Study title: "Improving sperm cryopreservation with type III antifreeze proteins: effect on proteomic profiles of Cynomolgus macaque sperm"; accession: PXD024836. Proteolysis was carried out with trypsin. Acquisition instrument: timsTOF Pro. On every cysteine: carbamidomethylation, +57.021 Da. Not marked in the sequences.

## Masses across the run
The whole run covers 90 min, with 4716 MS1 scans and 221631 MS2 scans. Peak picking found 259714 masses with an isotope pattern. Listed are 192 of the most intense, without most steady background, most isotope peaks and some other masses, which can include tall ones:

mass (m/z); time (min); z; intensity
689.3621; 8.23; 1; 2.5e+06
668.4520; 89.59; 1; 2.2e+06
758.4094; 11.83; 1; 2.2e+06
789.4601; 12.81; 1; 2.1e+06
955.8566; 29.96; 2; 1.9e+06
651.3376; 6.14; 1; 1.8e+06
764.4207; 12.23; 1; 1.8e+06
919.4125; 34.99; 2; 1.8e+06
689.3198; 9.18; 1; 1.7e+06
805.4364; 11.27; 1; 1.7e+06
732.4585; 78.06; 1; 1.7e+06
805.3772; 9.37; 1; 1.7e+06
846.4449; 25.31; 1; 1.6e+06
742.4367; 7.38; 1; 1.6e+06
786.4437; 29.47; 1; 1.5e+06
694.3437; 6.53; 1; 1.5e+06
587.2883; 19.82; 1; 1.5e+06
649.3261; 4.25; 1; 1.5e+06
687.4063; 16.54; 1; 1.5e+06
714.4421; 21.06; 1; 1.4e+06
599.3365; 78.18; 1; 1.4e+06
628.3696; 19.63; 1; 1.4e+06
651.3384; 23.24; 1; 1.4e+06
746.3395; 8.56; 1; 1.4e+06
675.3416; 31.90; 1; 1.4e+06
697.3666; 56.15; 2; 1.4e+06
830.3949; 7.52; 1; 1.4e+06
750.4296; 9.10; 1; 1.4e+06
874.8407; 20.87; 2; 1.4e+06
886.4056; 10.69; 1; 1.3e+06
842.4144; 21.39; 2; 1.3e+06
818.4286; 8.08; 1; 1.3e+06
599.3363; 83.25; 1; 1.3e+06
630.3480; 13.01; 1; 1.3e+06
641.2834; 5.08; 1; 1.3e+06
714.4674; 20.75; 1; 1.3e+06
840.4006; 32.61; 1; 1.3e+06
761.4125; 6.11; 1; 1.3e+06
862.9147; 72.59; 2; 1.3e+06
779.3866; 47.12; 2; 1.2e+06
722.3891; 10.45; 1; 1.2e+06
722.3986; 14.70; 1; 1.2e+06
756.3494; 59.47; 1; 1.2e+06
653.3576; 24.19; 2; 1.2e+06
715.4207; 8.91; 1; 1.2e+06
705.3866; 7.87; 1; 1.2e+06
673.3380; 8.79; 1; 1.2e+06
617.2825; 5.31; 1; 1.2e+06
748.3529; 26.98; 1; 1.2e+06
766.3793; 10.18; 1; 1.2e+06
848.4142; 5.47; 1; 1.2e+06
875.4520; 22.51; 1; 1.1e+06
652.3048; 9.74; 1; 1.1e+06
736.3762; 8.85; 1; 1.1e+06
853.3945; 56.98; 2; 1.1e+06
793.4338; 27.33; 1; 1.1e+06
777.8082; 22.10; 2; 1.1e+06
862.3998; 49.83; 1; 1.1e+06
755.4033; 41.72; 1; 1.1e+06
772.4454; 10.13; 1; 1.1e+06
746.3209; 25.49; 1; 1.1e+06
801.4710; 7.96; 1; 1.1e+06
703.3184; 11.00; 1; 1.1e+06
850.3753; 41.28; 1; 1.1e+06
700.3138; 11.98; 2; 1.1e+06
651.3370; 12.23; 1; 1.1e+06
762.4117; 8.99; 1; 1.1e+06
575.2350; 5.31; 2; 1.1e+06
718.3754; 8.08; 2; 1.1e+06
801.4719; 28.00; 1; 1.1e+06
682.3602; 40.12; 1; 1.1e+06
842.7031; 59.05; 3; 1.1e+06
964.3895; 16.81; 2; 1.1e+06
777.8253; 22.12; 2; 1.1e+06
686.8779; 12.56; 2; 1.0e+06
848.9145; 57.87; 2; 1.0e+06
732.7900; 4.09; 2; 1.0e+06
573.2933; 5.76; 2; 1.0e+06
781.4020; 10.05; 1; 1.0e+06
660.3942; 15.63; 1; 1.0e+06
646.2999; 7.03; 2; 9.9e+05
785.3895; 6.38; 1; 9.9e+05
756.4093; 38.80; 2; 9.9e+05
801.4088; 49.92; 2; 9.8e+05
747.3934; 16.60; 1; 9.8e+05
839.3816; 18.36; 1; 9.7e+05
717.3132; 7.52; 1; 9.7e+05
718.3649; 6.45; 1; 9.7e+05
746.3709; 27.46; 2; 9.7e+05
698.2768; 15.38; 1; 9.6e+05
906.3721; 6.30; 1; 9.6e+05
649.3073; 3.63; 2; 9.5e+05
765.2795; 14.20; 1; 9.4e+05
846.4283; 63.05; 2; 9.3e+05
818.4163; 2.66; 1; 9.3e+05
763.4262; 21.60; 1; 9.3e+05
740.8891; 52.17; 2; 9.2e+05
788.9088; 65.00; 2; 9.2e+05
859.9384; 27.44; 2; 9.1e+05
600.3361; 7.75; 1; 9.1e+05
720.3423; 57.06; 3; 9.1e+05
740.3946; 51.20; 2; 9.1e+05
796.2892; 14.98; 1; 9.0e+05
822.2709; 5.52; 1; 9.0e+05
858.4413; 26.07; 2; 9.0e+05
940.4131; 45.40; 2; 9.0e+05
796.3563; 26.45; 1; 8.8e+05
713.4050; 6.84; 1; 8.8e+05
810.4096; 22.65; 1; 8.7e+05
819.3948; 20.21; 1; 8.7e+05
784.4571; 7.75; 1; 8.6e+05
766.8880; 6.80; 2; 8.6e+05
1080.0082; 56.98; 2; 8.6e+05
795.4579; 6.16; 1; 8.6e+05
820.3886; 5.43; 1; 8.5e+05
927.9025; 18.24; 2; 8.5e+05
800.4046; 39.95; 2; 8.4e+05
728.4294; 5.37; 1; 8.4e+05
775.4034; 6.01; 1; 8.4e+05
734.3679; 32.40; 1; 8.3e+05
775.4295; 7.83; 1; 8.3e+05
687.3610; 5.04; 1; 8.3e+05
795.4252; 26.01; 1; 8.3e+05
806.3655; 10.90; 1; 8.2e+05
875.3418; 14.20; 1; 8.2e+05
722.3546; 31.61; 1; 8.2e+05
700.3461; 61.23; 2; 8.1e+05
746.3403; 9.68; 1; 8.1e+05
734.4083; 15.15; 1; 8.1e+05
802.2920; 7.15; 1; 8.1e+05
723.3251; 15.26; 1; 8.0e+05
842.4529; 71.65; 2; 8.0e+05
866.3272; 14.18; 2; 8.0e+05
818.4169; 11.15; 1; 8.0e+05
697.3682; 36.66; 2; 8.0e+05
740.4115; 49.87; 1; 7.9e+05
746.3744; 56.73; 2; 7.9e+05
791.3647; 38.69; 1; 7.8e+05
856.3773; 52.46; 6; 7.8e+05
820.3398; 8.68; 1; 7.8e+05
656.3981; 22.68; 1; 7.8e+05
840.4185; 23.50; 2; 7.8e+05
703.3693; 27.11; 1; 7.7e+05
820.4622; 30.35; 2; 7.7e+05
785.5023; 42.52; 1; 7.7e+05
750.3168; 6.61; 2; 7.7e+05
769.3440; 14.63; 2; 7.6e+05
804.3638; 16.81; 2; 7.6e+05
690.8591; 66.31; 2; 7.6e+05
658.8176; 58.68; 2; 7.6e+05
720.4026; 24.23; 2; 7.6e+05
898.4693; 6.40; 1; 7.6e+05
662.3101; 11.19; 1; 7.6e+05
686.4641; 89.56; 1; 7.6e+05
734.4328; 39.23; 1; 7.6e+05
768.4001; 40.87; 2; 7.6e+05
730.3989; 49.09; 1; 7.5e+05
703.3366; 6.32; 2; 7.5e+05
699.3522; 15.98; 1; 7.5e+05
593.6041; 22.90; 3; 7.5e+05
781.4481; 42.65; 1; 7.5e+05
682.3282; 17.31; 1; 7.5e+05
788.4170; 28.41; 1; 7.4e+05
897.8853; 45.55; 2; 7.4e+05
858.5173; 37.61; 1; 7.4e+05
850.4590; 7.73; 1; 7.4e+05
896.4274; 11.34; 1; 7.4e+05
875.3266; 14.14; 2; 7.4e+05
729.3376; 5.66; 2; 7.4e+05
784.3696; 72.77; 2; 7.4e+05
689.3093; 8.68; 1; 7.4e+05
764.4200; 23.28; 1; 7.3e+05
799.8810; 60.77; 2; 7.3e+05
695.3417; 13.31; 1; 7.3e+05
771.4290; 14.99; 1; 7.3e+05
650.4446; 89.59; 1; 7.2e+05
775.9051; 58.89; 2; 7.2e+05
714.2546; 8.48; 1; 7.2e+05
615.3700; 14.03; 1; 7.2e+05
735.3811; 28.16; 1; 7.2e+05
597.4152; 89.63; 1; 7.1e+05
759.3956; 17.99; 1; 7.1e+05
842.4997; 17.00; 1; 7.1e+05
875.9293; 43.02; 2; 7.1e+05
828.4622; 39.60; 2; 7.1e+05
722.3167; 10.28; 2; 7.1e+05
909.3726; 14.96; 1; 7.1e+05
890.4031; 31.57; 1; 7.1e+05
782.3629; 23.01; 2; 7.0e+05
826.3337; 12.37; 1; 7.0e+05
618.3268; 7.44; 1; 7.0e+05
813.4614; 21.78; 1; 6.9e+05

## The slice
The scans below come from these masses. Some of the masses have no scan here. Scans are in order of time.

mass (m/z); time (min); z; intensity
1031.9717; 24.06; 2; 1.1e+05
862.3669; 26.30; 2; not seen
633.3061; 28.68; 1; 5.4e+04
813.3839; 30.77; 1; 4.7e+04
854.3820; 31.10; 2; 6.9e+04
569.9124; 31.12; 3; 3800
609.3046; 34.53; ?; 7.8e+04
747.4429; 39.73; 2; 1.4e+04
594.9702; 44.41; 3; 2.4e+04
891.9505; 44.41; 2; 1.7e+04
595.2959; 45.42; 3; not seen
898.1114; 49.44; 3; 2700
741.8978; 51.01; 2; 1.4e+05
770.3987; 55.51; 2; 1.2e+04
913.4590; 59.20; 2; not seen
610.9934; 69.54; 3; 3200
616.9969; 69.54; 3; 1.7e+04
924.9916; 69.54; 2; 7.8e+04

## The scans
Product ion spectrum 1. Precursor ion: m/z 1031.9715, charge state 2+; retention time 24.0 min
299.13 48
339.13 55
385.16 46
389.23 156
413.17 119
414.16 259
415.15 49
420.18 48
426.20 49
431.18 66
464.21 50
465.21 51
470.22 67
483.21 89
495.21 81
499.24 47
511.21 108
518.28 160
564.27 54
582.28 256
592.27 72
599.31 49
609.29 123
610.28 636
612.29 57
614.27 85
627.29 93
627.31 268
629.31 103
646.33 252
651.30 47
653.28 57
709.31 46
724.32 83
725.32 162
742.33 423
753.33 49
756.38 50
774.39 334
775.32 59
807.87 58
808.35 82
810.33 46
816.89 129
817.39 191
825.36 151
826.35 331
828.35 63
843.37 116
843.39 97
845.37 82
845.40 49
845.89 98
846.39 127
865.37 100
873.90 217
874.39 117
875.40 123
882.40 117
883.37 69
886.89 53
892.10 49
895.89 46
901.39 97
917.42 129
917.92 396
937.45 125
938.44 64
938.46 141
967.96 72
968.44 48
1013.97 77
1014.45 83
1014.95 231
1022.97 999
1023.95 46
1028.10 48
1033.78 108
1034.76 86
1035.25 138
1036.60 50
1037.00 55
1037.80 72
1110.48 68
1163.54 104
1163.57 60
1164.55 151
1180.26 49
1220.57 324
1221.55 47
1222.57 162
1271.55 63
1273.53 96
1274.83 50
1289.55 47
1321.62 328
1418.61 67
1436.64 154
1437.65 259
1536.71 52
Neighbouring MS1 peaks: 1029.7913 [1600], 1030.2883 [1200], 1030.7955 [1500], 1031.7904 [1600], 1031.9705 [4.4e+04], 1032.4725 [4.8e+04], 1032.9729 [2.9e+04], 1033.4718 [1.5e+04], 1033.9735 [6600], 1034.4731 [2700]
Fragment ions: 389.23 y3; 518.28 y4; 646.33 y5; 774.39 y6; 937.45 y7; 1163.57 y9; 582.28 y9++; 1220.57 y10; 1321.62 y11; 1436.64 y12; 816.89 y14++; 845.40 y15++; 873.90 y16++; 917.42 y17++; 967.96 y18++; 431.18 b5; 627.31 b7; 742.33 b8; 843.39 b9; 1289.55 b13; 629.31 y5-NH3; 756.38 y6-H2O; 1418.61 y12-H2O; 807.87 y14-H2O++; 299.13 b3-H2O; 413.17 b5-H2O; 414.16 b5-NH3; 511.21 b6-NH3; 609.29 b7-H2O; 610.28 b7-NH3; 724.32 b8-H2O; 725.32 b8-NH3; 825.36 b9-H2O; 826.35 b9-NH3; 882.40 b10-H2O; 883.37 b10-NH3; 1271.55 b13-H2O; 599.31 a7; 1022.97 precursor-H2O++; 420.18 internal YQQ; 775.32 internal PEYQQE; 817.39 y14++ 13C; 938.46 y7 13C; 1437.65 y12 13C
Suggested sequence: QTSGGPVDTGPEYQQELEK [firm, 99%]

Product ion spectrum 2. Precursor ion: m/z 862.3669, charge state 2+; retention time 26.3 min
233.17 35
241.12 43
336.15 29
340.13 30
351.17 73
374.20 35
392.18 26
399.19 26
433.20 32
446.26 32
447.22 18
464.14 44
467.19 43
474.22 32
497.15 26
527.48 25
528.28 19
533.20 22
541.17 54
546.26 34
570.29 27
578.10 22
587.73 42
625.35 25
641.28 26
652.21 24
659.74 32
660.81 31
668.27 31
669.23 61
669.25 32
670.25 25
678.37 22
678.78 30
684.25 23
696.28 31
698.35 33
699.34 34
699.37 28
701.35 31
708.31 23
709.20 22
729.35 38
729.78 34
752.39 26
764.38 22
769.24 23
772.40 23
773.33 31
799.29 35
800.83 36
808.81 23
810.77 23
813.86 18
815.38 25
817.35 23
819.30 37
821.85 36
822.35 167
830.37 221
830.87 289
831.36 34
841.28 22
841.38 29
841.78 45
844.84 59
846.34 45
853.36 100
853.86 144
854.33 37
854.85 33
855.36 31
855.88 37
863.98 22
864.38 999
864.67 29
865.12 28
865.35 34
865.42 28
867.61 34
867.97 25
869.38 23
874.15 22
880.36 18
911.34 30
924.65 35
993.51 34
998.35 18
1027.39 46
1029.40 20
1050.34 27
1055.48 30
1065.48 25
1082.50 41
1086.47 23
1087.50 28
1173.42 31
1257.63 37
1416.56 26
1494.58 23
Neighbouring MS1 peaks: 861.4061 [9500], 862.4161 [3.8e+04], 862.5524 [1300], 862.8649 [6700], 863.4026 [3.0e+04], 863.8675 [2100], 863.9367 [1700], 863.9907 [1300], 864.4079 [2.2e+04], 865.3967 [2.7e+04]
Fragment ions: nothing assigned
Suggested sequence: unidentified

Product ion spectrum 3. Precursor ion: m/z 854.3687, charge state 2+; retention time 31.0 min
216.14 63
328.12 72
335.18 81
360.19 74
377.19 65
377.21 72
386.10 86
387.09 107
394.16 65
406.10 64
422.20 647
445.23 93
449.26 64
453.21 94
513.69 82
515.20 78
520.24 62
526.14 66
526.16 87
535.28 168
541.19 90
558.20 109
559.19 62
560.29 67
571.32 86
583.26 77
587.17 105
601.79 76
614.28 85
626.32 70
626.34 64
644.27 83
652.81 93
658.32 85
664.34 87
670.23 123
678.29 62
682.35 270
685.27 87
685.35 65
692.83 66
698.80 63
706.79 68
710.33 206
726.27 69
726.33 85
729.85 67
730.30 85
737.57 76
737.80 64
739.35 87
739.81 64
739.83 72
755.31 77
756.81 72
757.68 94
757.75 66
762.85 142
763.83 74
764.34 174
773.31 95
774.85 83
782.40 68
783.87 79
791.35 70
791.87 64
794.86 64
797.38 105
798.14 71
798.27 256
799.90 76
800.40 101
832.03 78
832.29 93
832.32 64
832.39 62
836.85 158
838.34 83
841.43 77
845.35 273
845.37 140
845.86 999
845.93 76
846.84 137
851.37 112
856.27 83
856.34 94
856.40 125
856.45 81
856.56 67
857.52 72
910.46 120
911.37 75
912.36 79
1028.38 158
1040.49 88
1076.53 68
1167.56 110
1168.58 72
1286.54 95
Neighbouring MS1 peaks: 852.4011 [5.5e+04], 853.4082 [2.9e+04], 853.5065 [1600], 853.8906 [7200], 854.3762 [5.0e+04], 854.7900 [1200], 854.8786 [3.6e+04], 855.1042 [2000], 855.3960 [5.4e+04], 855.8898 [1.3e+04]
Fragment ions: 335.18 y3; 422.20 y4; 535.28 y5; 682.35 y6; 797.38 y7; 910.46 y8; 1167.56 y10; 652.81 y11++; 710.33 y12++; 541.19 b4; 798.27 b6; 911.37 b7; 513.69 b8++; 1286.54 b10; 664.34 y6-H2O; 386.10 b3-H2O; 387.09 b3-NH3; 678.29 b11-H2O++; 706.79 b12-H2O++; 845.37 precursor-H2O++; 845.86 precursor-NH3++
Suggested sequence: CQDHQELDFISGMK [firm, 99%]

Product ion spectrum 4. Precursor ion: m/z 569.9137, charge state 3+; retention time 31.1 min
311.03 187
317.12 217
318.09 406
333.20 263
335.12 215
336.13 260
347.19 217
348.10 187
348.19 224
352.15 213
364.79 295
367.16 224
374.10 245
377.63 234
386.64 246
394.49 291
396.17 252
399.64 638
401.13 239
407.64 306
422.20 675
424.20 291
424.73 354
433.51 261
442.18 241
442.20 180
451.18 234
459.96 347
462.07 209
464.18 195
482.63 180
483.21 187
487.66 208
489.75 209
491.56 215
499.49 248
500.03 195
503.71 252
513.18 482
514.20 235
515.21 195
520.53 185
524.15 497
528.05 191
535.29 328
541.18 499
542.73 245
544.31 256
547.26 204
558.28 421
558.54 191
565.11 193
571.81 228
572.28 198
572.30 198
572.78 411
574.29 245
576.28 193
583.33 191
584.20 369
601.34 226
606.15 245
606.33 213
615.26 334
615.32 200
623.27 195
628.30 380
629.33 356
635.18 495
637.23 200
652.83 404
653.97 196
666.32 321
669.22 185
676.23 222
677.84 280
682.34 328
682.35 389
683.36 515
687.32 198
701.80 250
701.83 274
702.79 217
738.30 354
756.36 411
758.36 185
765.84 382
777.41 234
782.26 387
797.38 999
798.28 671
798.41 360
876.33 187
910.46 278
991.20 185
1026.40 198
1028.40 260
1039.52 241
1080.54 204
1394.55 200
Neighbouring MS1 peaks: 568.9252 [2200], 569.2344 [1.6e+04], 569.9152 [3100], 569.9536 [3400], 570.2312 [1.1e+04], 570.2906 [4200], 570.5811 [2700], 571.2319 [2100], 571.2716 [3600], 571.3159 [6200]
The same neutral mass as scan 3, at another charge and at about the same time. Shared peaks include that scan's b4, b6, y4, y5, y6, y7 and y8.
Fragment ions: 422.20 y4; 535.29 y5; 682.35 y6; 797.38 y7; 910.46 y8; 1039.52 y9; 652.83 y11++; 541.18 b4; 335.12 b5++; 798.28 b6; 399.64 b6++; 1026.40 b8; 701.83 y12-NH3++; 765.84 y13-NH3++; 524.15 b4-NH3
Suggested sequence: CQDHQELDFISGMK [firm, 99%]

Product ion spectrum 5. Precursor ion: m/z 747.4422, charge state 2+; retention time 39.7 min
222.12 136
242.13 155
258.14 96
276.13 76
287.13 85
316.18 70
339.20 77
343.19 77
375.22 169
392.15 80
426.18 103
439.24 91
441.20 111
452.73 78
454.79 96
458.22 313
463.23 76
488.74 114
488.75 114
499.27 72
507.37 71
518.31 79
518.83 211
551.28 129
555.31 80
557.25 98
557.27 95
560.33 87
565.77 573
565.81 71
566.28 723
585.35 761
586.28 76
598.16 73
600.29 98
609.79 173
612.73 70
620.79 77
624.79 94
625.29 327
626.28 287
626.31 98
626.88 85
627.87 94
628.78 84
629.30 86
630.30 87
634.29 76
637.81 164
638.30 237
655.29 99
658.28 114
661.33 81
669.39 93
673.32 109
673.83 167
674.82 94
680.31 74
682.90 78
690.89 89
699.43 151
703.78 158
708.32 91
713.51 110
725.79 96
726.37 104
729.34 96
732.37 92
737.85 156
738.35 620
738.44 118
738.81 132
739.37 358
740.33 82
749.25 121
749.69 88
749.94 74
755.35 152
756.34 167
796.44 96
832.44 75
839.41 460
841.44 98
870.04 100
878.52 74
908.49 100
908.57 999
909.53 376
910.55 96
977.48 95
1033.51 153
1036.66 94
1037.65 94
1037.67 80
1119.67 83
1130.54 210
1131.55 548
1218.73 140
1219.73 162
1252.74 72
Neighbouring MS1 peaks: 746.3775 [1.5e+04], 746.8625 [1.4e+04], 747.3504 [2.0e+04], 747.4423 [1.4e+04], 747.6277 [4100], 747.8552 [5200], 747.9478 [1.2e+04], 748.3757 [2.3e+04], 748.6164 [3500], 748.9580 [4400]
Fragment ions: 375.22 y3; 585.35 y5; 908.57 y8; 454.79 y8++; 1036.66 y9; 518.83 y9++; 1252.74 y11; 626.88 y11++; 690.89 y12++; 343.19 b3; 458.22 b4; 796.44 b7; 909.53 b8; 1119.67 b10; 560.33 b10++; 1218.73 b11; 258.14 y2-H2O; 441.20 b4-NH3; 738.44 precursor-H2O++; 1037.65 y9 13C; 1219.73 b11 13C
Suggested sequence: LQTDKPIIPLVEK [firm, 99%]

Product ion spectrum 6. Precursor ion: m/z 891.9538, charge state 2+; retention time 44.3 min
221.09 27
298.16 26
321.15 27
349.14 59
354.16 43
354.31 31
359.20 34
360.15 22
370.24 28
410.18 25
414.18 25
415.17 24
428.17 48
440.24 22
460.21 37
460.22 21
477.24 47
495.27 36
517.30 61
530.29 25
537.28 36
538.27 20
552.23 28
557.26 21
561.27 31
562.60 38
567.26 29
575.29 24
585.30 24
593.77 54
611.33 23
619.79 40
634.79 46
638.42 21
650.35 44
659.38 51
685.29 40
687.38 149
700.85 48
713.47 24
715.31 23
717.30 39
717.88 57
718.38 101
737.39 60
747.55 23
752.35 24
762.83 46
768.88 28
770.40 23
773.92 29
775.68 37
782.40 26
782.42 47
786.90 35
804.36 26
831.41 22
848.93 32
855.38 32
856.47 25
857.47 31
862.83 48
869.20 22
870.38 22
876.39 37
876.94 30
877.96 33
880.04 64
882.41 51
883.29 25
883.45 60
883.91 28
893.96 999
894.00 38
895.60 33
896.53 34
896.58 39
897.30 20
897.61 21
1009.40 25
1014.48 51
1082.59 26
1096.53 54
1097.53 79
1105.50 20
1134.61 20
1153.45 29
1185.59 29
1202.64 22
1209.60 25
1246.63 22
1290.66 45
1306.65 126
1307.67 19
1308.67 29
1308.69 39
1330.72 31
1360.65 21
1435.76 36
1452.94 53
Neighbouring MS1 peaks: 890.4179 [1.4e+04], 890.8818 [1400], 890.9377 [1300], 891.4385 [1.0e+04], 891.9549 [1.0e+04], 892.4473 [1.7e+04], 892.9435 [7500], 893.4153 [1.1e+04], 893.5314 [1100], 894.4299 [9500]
Fragment ions: 537.28 y4; 650.35 y5; 737.39 y6; 1096.53 y9; 1209.60 y10; 1306.65 y11; 717.88 y12++; 221.09 b2; 349.14 b3; 477.24 b4; 687.38 b6; 1246.63 b11; 1360.65 b12; 460.22 b4-NH3; 557.26 b5-NH3; 321.15 a3; 659.38 a6; 883.45 precursor-NH3++
Suggested sequence: YGQKPLPFDSLNTFR [good, 90%]

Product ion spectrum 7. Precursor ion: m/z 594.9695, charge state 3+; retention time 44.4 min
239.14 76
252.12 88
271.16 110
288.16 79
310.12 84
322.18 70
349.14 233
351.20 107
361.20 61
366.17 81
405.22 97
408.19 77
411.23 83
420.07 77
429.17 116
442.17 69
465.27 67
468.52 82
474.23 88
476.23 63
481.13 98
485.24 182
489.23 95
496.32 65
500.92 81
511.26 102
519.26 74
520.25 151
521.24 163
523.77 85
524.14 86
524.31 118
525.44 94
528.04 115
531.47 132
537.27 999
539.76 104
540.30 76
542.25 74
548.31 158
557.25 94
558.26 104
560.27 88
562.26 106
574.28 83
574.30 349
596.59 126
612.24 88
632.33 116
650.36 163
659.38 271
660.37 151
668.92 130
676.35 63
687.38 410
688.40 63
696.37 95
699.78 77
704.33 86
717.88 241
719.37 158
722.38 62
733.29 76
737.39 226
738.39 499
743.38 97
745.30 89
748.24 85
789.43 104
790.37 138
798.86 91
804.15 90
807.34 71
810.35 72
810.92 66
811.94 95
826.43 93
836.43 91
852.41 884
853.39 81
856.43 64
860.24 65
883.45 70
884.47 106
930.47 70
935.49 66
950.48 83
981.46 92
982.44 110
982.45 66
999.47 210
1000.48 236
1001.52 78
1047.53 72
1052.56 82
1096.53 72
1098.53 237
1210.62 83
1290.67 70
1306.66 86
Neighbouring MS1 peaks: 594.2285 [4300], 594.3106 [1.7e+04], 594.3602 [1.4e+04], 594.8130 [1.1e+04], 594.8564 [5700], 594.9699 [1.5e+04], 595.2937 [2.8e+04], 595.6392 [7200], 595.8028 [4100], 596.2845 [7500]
Same neutral mass as scan 6, at another charge and at about the same time. Recurring here: scan 6's b3, b6, y4, y5, y6, y9, y11 and y12++.
Fragment ions: 322.18 y2; 537.27 y4; 650.36 y5; 737.39 y6; 852.41 y7; 999.47 y8; 1096.53 y9; 1306.66 y11; 717.88 y12++; 349.14 b3; 574.30 b5; 687.38 b6; 523.77 b9++; 405.22 y3-H2O; 519.26 y4-H2O; 520.25 y4-NH3; 719.37 y6-H2O; 981.46 y8-H2O; 982.45 y8-NH3; 539.76 y9-H2O++; 659.38 a6; 411.23 internal GQKP; 560.27 internal PFDSL; 1000.48 y8 13C
Suggested sequence: YGQKPLPFDSLNTFR [firm, 99%]

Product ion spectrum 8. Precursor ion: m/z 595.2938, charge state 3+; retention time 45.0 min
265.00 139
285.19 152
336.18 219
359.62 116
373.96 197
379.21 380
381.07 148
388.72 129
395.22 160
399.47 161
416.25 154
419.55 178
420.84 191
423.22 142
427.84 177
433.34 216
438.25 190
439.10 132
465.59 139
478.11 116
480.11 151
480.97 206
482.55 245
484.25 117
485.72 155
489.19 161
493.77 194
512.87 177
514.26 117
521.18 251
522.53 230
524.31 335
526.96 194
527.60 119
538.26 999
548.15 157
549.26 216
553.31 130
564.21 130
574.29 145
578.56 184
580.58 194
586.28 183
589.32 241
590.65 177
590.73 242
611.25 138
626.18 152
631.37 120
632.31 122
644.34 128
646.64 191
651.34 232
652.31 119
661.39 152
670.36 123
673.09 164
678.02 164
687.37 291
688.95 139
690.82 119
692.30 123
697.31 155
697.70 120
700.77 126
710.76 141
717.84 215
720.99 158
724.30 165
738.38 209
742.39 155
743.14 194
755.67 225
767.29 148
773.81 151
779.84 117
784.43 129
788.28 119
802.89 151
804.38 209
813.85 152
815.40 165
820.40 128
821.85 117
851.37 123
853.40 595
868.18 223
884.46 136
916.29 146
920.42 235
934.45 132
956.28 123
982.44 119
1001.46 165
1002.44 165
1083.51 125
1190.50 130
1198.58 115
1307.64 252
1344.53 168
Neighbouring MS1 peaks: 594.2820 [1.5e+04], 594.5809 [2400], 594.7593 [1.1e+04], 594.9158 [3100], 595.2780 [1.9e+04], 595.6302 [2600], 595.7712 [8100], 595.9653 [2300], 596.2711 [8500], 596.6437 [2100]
Against scan 6, this peptide measures about 0.97 Da heavier. The peaks in common include scan 6's b6. Shifted by that mass: scan 6's y4 to 538.26, y11 to 1307.64.
Fragment ions: 538.26 y4; 651.34 y5; 738.38 y6; 853.40 y7; 549.26 y9++; 1307.64 y11; 574.29 b5; 687.37 b6; 784.43 b7; 982.44 y8-H2O; 670.36 b6-NH3
Suggested sequence: YGQKPLPFDSLN[Deamidated]TFR [good, 90%]

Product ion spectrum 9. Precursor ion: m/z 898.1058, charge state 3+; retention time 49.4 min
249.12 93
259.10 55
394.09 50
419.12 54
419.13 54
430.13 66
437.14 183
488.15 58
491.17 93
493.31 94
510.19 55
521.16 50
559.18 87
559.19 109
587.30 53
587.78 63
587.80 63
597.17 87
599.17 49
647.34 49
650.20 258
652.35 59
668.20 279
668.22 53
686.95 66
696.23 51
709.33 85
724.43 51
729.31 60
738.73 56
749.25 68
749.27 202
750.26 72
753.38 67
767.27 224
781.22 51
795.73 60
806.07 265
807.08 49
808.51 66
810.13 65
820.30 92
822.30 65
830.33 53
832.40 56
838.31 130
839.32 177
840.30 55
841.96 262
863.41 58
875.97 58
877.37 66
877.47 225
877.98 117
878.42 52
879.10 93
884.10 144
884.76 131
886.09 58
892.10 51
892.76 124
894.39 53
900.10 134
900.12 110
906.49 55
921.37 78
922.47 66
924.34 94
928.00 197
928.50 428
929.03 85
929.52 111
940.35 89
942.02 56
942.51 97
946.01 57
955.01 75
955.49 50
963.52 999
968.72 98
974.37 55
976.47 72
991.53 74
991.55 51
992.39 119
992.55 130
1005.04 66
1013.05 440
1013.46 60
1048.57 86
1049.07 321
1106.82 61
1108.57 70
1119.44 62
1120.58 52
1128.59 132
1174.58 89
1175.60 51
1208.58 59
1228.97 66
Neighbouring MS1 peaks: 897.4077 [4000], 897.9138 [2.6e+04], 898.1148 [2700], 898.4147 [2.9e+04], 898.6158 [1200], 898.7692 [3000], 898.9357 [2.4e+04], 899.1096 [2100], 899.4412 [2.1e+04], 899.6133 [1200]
Fragment ions: 647.34 y5; 863.41 y7; 587.30 y10++; 841.96 y14++; 877.47 y15++; 928.00 y16++; 963.52 y17++; 1013.05 y18++; 1048.57 y19++; 1128.59 y20++; 1208.58 y21++; 806.07 y21+++; 437.14 b3; 597.17 b4; 668.22 b5; 767.27 b6; 838.31 b7; 955.01 y17-NH3++; 259.10 b2-H2O; 419.13 b3-H2O; 650.20 b5-H2O; 749.27 b6-H2O; 820.30 b7-H2O; 921.37 b8-H2O; 992.39 b9-H2O; 249.12 a2; 892.10 precursor-H2O+++; 491.17 internal CCAV; 587.80 y10++ 13C; 928.50 y16++ 13C
Suggested sequence: EFCCAVATAPK[Carbamyl]LKPVNSEEMVLR [speculative, 25%]; alternatively EFCCAVATAPKLK[Carbamyl]PVNSEEMVLR [speculative, 15%]
Same sequence; the site is what is uncertain.

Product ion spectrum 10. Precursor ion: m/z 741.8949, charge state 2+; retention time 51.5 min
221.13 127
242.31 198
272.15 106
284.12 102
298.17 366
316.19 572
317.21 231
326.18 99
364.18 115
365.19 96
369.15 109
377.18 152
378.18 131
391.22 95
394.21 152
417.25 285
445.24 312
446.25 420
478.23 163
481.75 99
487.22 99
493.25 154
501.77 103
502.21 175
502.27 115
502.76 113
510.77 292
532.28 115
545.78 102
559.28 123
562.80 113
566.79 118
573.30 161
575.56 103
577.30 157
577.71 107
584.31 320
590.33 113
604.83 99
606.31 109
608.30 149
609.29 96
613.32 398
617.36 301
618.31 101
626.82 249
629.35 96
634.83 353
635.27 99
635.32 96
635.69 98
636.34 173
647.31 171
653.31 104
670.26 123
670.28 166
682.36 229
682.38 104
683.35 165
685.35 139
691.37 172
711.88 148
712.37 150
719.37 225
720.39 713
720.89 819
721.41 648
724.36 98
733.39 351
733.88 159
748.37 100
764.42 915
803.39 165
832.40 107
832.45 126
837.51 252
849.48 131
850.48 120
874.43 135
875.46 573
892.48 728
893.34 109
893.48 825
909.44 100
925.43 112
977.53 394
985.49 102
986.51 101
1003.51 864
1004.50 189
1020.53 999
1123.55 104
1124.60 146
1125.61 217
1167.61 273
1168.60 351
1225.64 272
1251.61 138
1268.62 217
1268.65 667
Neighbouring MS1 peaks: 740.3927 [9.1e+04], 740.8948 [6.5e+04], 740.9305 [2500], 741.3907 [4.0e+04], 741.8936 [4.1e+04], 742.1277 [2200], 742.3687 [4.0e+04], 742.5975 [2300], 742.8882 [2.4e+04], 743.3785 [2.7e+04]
Fragment ions: 317.21 y3; 446.25 y4; 617.36 y5; 764.42 y6; 892.48 y7; 1020.53 y8; 1167.61 y9; 584.31 y9++; 1268.65 y10; 634.83 y10++; 691.37 y11++; 316.19 b3; 719.37 b6; 875.46 y7-NH3; 1003.51 y8-NH3; 501.77 y8-H2O++; 1251.61 y10-NH3; 682.36 y11-H2O++; 298.17 b3-H2O; 445.24 b4-H2O; 573.30 b5-H2O; 510.77 b8-NH3++; 733.39 precursor-NH3++; 502.27 y8-H2O++ 13C; 893.48 y7 13C; 1168.60 y9 13C
Suggested sequence: TITFQQFK[Carbamyl]EAVK [good, 90%]

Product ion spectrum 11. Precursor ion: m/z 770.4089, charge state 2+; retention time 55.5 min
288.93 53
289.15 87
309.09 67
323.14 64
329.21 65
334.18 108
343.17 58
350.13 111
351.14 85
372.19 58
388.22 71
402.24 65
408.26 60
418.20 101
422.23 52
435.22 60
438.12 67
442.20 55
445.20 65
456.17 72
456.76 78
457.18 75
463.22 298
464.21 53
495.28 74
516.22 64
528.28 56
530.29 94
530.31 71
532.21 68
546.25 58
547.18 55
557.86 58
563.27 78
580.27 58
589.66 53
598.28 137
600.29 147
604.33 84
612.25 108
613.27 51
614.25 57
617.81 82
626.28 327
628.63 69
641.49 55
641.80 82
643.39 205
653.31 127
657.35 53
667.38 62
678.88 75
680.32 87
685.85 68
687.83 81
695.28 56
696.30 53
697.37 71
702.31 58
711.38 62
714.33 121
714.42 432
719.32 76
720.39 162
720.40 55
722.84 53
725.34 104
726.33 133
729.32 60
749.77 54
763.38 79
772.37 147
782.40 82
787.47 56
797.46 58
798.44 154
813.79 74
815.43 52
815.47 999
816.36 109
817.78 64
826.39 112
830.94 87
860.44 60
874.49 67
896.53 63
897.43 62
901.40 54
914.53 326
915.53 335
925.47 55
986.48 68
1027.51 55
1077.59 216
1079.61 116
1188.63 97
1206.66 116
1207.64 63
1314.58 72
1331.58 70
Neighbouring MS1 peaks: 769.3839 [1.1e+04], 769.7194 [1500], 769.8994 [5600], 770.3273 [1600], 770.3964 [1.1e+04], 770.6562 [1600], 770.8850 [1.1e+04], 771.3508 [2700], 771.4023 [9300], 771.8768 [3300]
Fragment ions: 402.24 y3; 530.31 y4; 643.39 y5; 714.42 y6; 815.47 y7; 914.53 y8; 1077.59 y9; 1206.66 y10; 334.18 b3; 463.22 b4; 626.28 b5; 725.34 b6; 826.39 b7; 897.43 b8; 797.46 y7-H2O; 798.44 y7-NH3; 896.53 y8-H2O; 530.29 y9-H2O++; 1188.63 y10-H2O; 445.20 b4-H2O; 435.22 a4; 598.28 a5; 915.53 y8 13C
Suggested sequence: LGYEYVTALQNLR [firm, 99%]

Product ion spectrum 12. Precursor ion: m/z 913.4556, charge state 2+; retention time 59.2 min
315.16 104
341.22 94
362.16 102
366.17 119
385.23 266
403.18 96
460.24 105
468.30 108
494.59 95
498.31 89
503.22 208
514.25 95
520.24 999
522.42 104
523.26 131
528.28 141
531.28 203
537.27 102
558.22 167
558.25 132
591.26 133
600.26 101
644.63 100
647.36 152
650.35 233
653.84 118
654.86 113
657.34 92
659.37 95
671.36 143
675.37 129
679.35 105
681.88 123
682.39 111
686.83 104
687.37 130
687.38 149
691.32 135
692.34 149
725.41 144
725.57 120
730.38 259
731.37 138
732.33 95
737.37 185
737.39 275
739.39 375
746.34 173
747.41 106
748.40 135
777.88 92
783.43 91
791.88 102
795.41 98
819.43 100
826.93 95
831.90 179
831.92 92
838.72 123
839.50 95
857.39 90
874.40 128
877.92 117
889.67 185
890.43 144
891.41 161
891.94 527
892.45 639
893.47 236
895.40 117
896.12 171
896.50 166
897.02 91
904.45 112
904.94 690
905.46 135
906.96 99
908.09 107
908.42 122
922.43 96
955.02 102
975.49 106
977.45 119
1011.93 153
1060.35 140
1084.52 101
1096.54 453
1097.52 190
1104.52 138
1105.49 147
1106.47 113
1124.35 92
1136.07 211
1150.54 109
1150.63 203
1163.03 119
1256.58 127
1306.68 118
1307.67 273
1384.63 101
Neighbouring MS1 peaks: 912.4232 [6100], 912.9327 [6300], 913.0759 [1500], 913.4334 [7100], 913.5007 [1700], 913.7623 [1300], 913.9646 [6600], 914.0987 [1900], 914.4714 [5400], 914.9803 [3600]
Against scan 6, the neutral mass is about 43.00 Da heavier. Recurring here: scan 6's y4, y5, y6, y9 and y11. Shifted by that mass, divided by the ion's charge: scan 6's b4 to 520.24, b6 to 730.38, y12++ to 739.39.
Fragment ions: 537.27 y4; 650.35 y5; 737.39 y6; 1096.54 y9; 1306.68 y11; 653.84 y11++; 739.39 y12++; 831.92 y14++; 520.24 b4; 730.38 b6; 503.22 b4-NH3; 904.45 precursor-H2O++; 904.94 precursor-NH3++
Suggested sequence: YGQK[Carbamyl]PLPFDSLNTFR [good, 90%]

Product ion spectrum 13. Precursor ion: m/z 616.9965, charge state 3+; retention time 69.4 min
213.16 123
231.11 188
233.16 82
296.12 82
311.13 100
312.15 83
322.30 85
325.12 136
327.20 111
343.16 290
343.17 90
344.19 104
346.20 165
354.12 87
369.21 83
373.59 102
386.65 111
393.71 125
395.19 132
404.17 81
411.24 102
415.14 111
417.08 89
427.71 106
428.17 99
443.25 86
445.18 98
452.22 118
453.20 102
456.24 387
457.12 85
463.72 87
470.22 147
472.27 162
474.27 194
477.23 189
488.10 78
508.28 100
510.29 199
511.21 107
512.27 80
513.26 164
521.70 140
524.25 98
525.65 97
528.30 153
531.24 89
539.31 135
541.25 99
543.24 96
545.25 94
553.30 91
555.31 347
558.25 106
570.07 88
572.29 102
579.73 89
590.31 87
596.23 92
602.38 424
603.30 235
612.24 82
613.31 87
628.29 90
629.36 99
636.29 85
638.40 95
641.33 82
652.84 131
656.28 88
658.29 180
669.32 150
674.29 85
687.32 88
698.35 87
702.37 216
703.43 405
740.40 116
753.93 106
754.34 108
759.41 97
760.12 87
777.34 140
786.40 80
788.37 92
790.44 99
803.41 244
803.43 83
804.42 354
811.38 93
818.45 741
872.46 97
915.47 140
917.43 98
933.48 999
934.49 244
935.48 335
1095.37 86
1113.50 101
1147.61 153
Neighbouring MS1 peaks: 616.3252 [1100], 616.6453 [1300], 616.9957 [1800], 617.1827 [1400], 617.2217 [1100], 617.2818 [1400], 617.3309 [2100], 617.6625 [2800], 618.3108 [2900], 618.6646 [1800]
Fragment ions: 602.38 y5; 703.43 y6; 818.45 y7; 933.48 y8; 1147.61 y10; 213.16 b2; 327.20 b3; 456.24 b4; 555.31 b5; 702.37 b6; 803.43 b7; 472.27 y4-NH3; 915.47 y8-H2O; 786.40 b7-NH3; 343.16 internal VNE; 477.23 internal EVFT
Suggested sequence: LVNEVFTIDDTLQTLK [firm, 99%]

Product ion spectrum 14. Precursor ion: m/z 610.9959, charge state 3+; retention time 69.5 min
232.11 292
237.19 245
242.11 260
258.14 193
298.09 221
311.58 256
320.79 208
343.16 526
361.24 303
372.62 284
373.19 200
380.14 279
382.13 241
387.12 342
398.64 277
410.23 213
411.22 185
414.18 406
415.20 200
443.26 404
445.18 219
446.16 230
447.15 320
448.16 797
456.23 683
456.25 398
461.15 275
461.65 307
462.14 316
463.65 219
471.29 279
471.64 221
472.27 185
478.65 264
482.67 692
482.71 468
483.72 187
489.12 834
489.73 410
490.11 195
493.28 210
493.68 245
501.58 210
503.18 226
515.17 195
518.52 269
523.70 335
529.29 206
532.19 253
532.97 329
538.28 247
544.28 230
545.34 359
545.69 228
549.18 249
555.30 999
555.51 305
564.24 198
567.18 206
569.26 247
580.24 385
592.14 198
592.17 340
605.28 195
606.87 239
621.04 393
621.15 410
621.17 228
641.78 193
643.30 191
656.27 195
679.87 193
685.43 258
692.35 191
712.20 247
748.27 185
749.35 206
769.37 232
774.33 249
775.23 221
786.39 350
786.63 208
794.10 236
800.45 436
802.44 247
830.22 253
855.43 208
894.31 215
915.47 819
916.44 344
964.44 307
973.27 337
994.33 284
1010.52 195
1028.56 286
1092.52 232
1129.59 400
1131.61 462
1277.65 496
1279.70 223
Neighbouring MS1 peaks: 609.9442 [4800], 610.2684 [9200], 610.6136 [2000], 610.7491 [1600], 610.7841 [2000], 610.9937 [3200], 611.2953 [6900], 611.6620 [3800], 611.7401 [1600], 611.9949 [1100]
Fragment ions: 361.24 y3; 685.43 y6; 800.45 y7; 915.47 y8; 1028.56 y9; 1129.59 y10; 456.25 b4; 555.30 b5; 471.29 y4-H2O; 472.27 y4-NH3; 1010.52 y9-H2O; 679.87 y12-NH3++; 538.28 b5-NH3; 786.39 b7-NH3
Suggested sequence: LVNEVFTIDDT[Dehydrated]LQTLK [tentative, 50%]; alternatively LVNEVFTIDD[Dehydrated]TLQTLK [speculative, 35%]
Same sequence; the site is what is uncertain.

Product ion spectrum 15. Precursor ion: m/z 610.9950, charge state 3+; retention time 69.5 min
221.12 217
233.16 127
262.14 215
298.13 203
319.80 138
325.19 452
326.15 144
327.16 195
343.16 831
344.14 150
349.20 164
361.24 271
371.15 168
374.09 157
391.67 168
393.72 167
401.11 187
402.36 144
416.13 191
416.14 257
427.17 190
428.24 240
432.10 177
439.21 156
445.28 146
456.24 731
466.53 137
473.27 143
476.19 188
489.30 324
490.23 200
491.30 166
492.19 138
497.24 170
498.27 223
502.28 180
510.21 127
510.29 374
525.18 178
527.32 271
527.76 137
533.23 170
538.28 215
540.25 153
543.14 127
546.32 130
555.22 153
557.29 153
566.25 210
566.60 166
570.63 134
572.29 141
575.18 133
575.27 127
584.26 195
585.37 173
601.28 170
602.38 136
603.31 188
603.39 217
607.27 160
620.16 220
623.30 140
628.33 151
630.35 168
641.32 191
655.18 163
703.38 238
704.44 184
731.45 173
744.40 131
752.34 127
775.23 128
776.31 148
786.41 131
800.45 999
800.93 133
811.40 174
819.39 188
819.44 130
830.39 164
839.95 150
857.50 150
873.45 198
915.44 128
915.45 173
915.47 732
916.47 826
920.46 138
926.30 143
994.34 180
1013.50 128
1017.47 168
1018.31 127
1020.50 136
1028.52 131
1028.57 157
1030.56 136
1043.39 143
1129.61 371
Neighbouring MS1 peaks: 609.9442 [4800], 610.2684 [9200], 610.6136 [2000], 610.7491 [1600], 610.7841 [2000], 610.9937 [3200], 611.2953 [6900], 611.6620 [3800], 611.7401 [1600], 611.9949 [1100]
Relative to scan 13, the neutral mass is about 18.00 Da lighter. Recurring here: that scan's b4 and y5. Shifted by that mass: that scan's y7 to 800.45, y8 to 915.47, y10 to 1129.61.
Fragment ions: 361.24 y3; 489.30 y4; 602.38 y5; 800.45 y7; 915.47 y8; 1028.57 y9; 1129.61 y10; 456.24 b4; 585.37 y5-NH3; 744.40 y13-NH3++; 439.21 b4-NH3; 538.28 b5-NH3; 786.41 b7-NH3; 1013.50 b9-H2O; 343.16 internal VNE; 344.14 internal IDD; 490.23 internal NEVF; 916.47 y8 13C
Suggested sequence: LVNEVFTIDDT[Dehydrated]LQTLK [tentative, 50%]; alternatively LVNEVFTIDD[Dehydrated]TLQTLK [speculative, 35%]
Same sequence; the site is what is uncertain.

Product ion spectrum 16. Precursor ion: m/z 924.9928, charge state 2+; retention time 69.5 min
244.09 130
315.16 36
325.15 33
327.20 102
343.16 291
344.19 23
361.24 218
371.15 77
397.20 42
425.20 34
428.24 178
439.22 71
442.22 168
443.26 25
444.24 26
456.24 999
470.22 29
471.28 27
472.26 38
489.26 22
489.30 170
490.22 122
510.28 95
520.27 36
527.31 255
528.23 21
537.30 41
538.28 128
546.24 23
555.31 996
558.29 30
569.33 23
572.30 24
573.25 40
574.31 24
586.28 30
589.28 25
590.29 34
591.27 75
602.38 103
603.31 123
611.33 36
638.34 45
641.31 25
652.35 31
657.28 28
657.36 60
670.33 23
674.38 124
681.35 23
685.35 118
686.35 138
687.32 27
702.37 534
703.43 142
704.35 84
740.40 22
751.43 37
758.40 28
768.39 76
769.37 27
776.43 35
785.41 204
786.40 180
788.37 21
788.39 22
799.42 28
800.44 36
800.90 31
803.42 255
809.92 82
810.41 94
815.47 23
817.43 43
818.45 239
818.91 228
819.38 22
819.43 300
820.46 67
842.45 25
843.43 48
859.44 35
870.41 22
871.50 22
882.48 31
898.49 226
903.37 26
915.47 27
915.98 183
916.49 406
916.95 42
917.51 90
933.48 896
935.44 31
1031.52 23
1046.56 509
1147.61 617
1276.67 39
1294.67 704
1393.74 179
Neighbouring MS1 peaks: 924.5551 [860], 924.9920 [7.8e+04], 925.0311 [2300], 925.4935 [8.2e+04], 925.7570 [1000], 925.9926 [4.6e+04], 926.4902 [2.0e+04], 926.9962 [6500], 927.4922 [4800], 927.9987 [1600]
Same neutral mass as scan 13, in a different charge state and at about the same time. Recurring here: scan 13's b5, b6, b7, y5, y6, y7, y8 and y10.
Fragment ions: 361.24 y3; 489.30 y4; 602.38 y5; 703.43 y6; 818.45 y7; 933.48 y8; 1046.56 y9; 1147.61 y10; 574.31 y10++; 1294.67 y11; 1393.74 y12; 818.91 y14++; 327.20 b3; 456.24 b4; 555.31 b5; 702.37 b6; 803.42 b7; 1031.52 b9; 471.28 y4-H2O; 800.44 y7-H2O; 915.47 y8-H2O; 1276.67 y11-H2O; 859.44 y15-H2O++; 439.22 b4-NH3; 537.30 b5-H2O; 538.28 b5-NH3; 685.35 b6-NH3; 785.41 b7-H2O; 898.49 b8-H2O; 428.24 a4; 527.31 a5; 674.38 a6; 915.98 precursor-H2O++; 244.09 internal NE; 325.15 internal VNE-H2O; 343.16 internal VNE; 442.22 internal VNEV; 444.24 internal TLQT; 490.22 internal NEVF
Suggested sequence: LVNEVFTIDDTLQTLK [firm, 99%]

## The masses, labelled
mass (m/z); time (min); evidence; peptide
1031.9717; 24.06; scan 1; QTSGGPVDTGPEYQQELEK
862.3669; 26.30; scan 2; unlabelled
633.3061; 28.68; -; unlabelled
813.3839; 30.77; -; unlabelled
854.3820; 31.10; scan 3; CQDHQELDFISGMK
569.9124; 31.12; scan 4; CQDHQELDFISGMK
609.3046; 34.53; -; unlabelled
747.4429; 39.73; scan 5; LQTDKPIIPLVEK
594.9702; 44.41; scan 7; YGQKPLPFDSLNTFR
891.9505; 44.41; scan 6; YGQKPLPFDSLNTFR
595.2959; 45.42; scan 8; YGQKPLPFDSLN[Deamidated]TFR
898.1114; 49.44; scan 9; EFCCAVATAPK[Carbamyl]LKPVNSEEMVLR (only a guess)
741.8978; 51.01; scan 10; TITFQQFK[Carbamyl]EAVK
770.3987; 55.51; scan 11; LGYEYVTALQNLR
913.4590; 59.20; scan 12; YGQK[Carbamyl]PLPFDSLNTFR
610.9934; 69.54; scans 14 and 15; LVNEVFTIDDT[Dehydrated]LQTLK (site uncertain)
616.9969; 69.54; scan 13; LVNEVFTIDDTLQTLK
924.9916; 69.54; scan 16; LVNEVFTIDDTLQTLK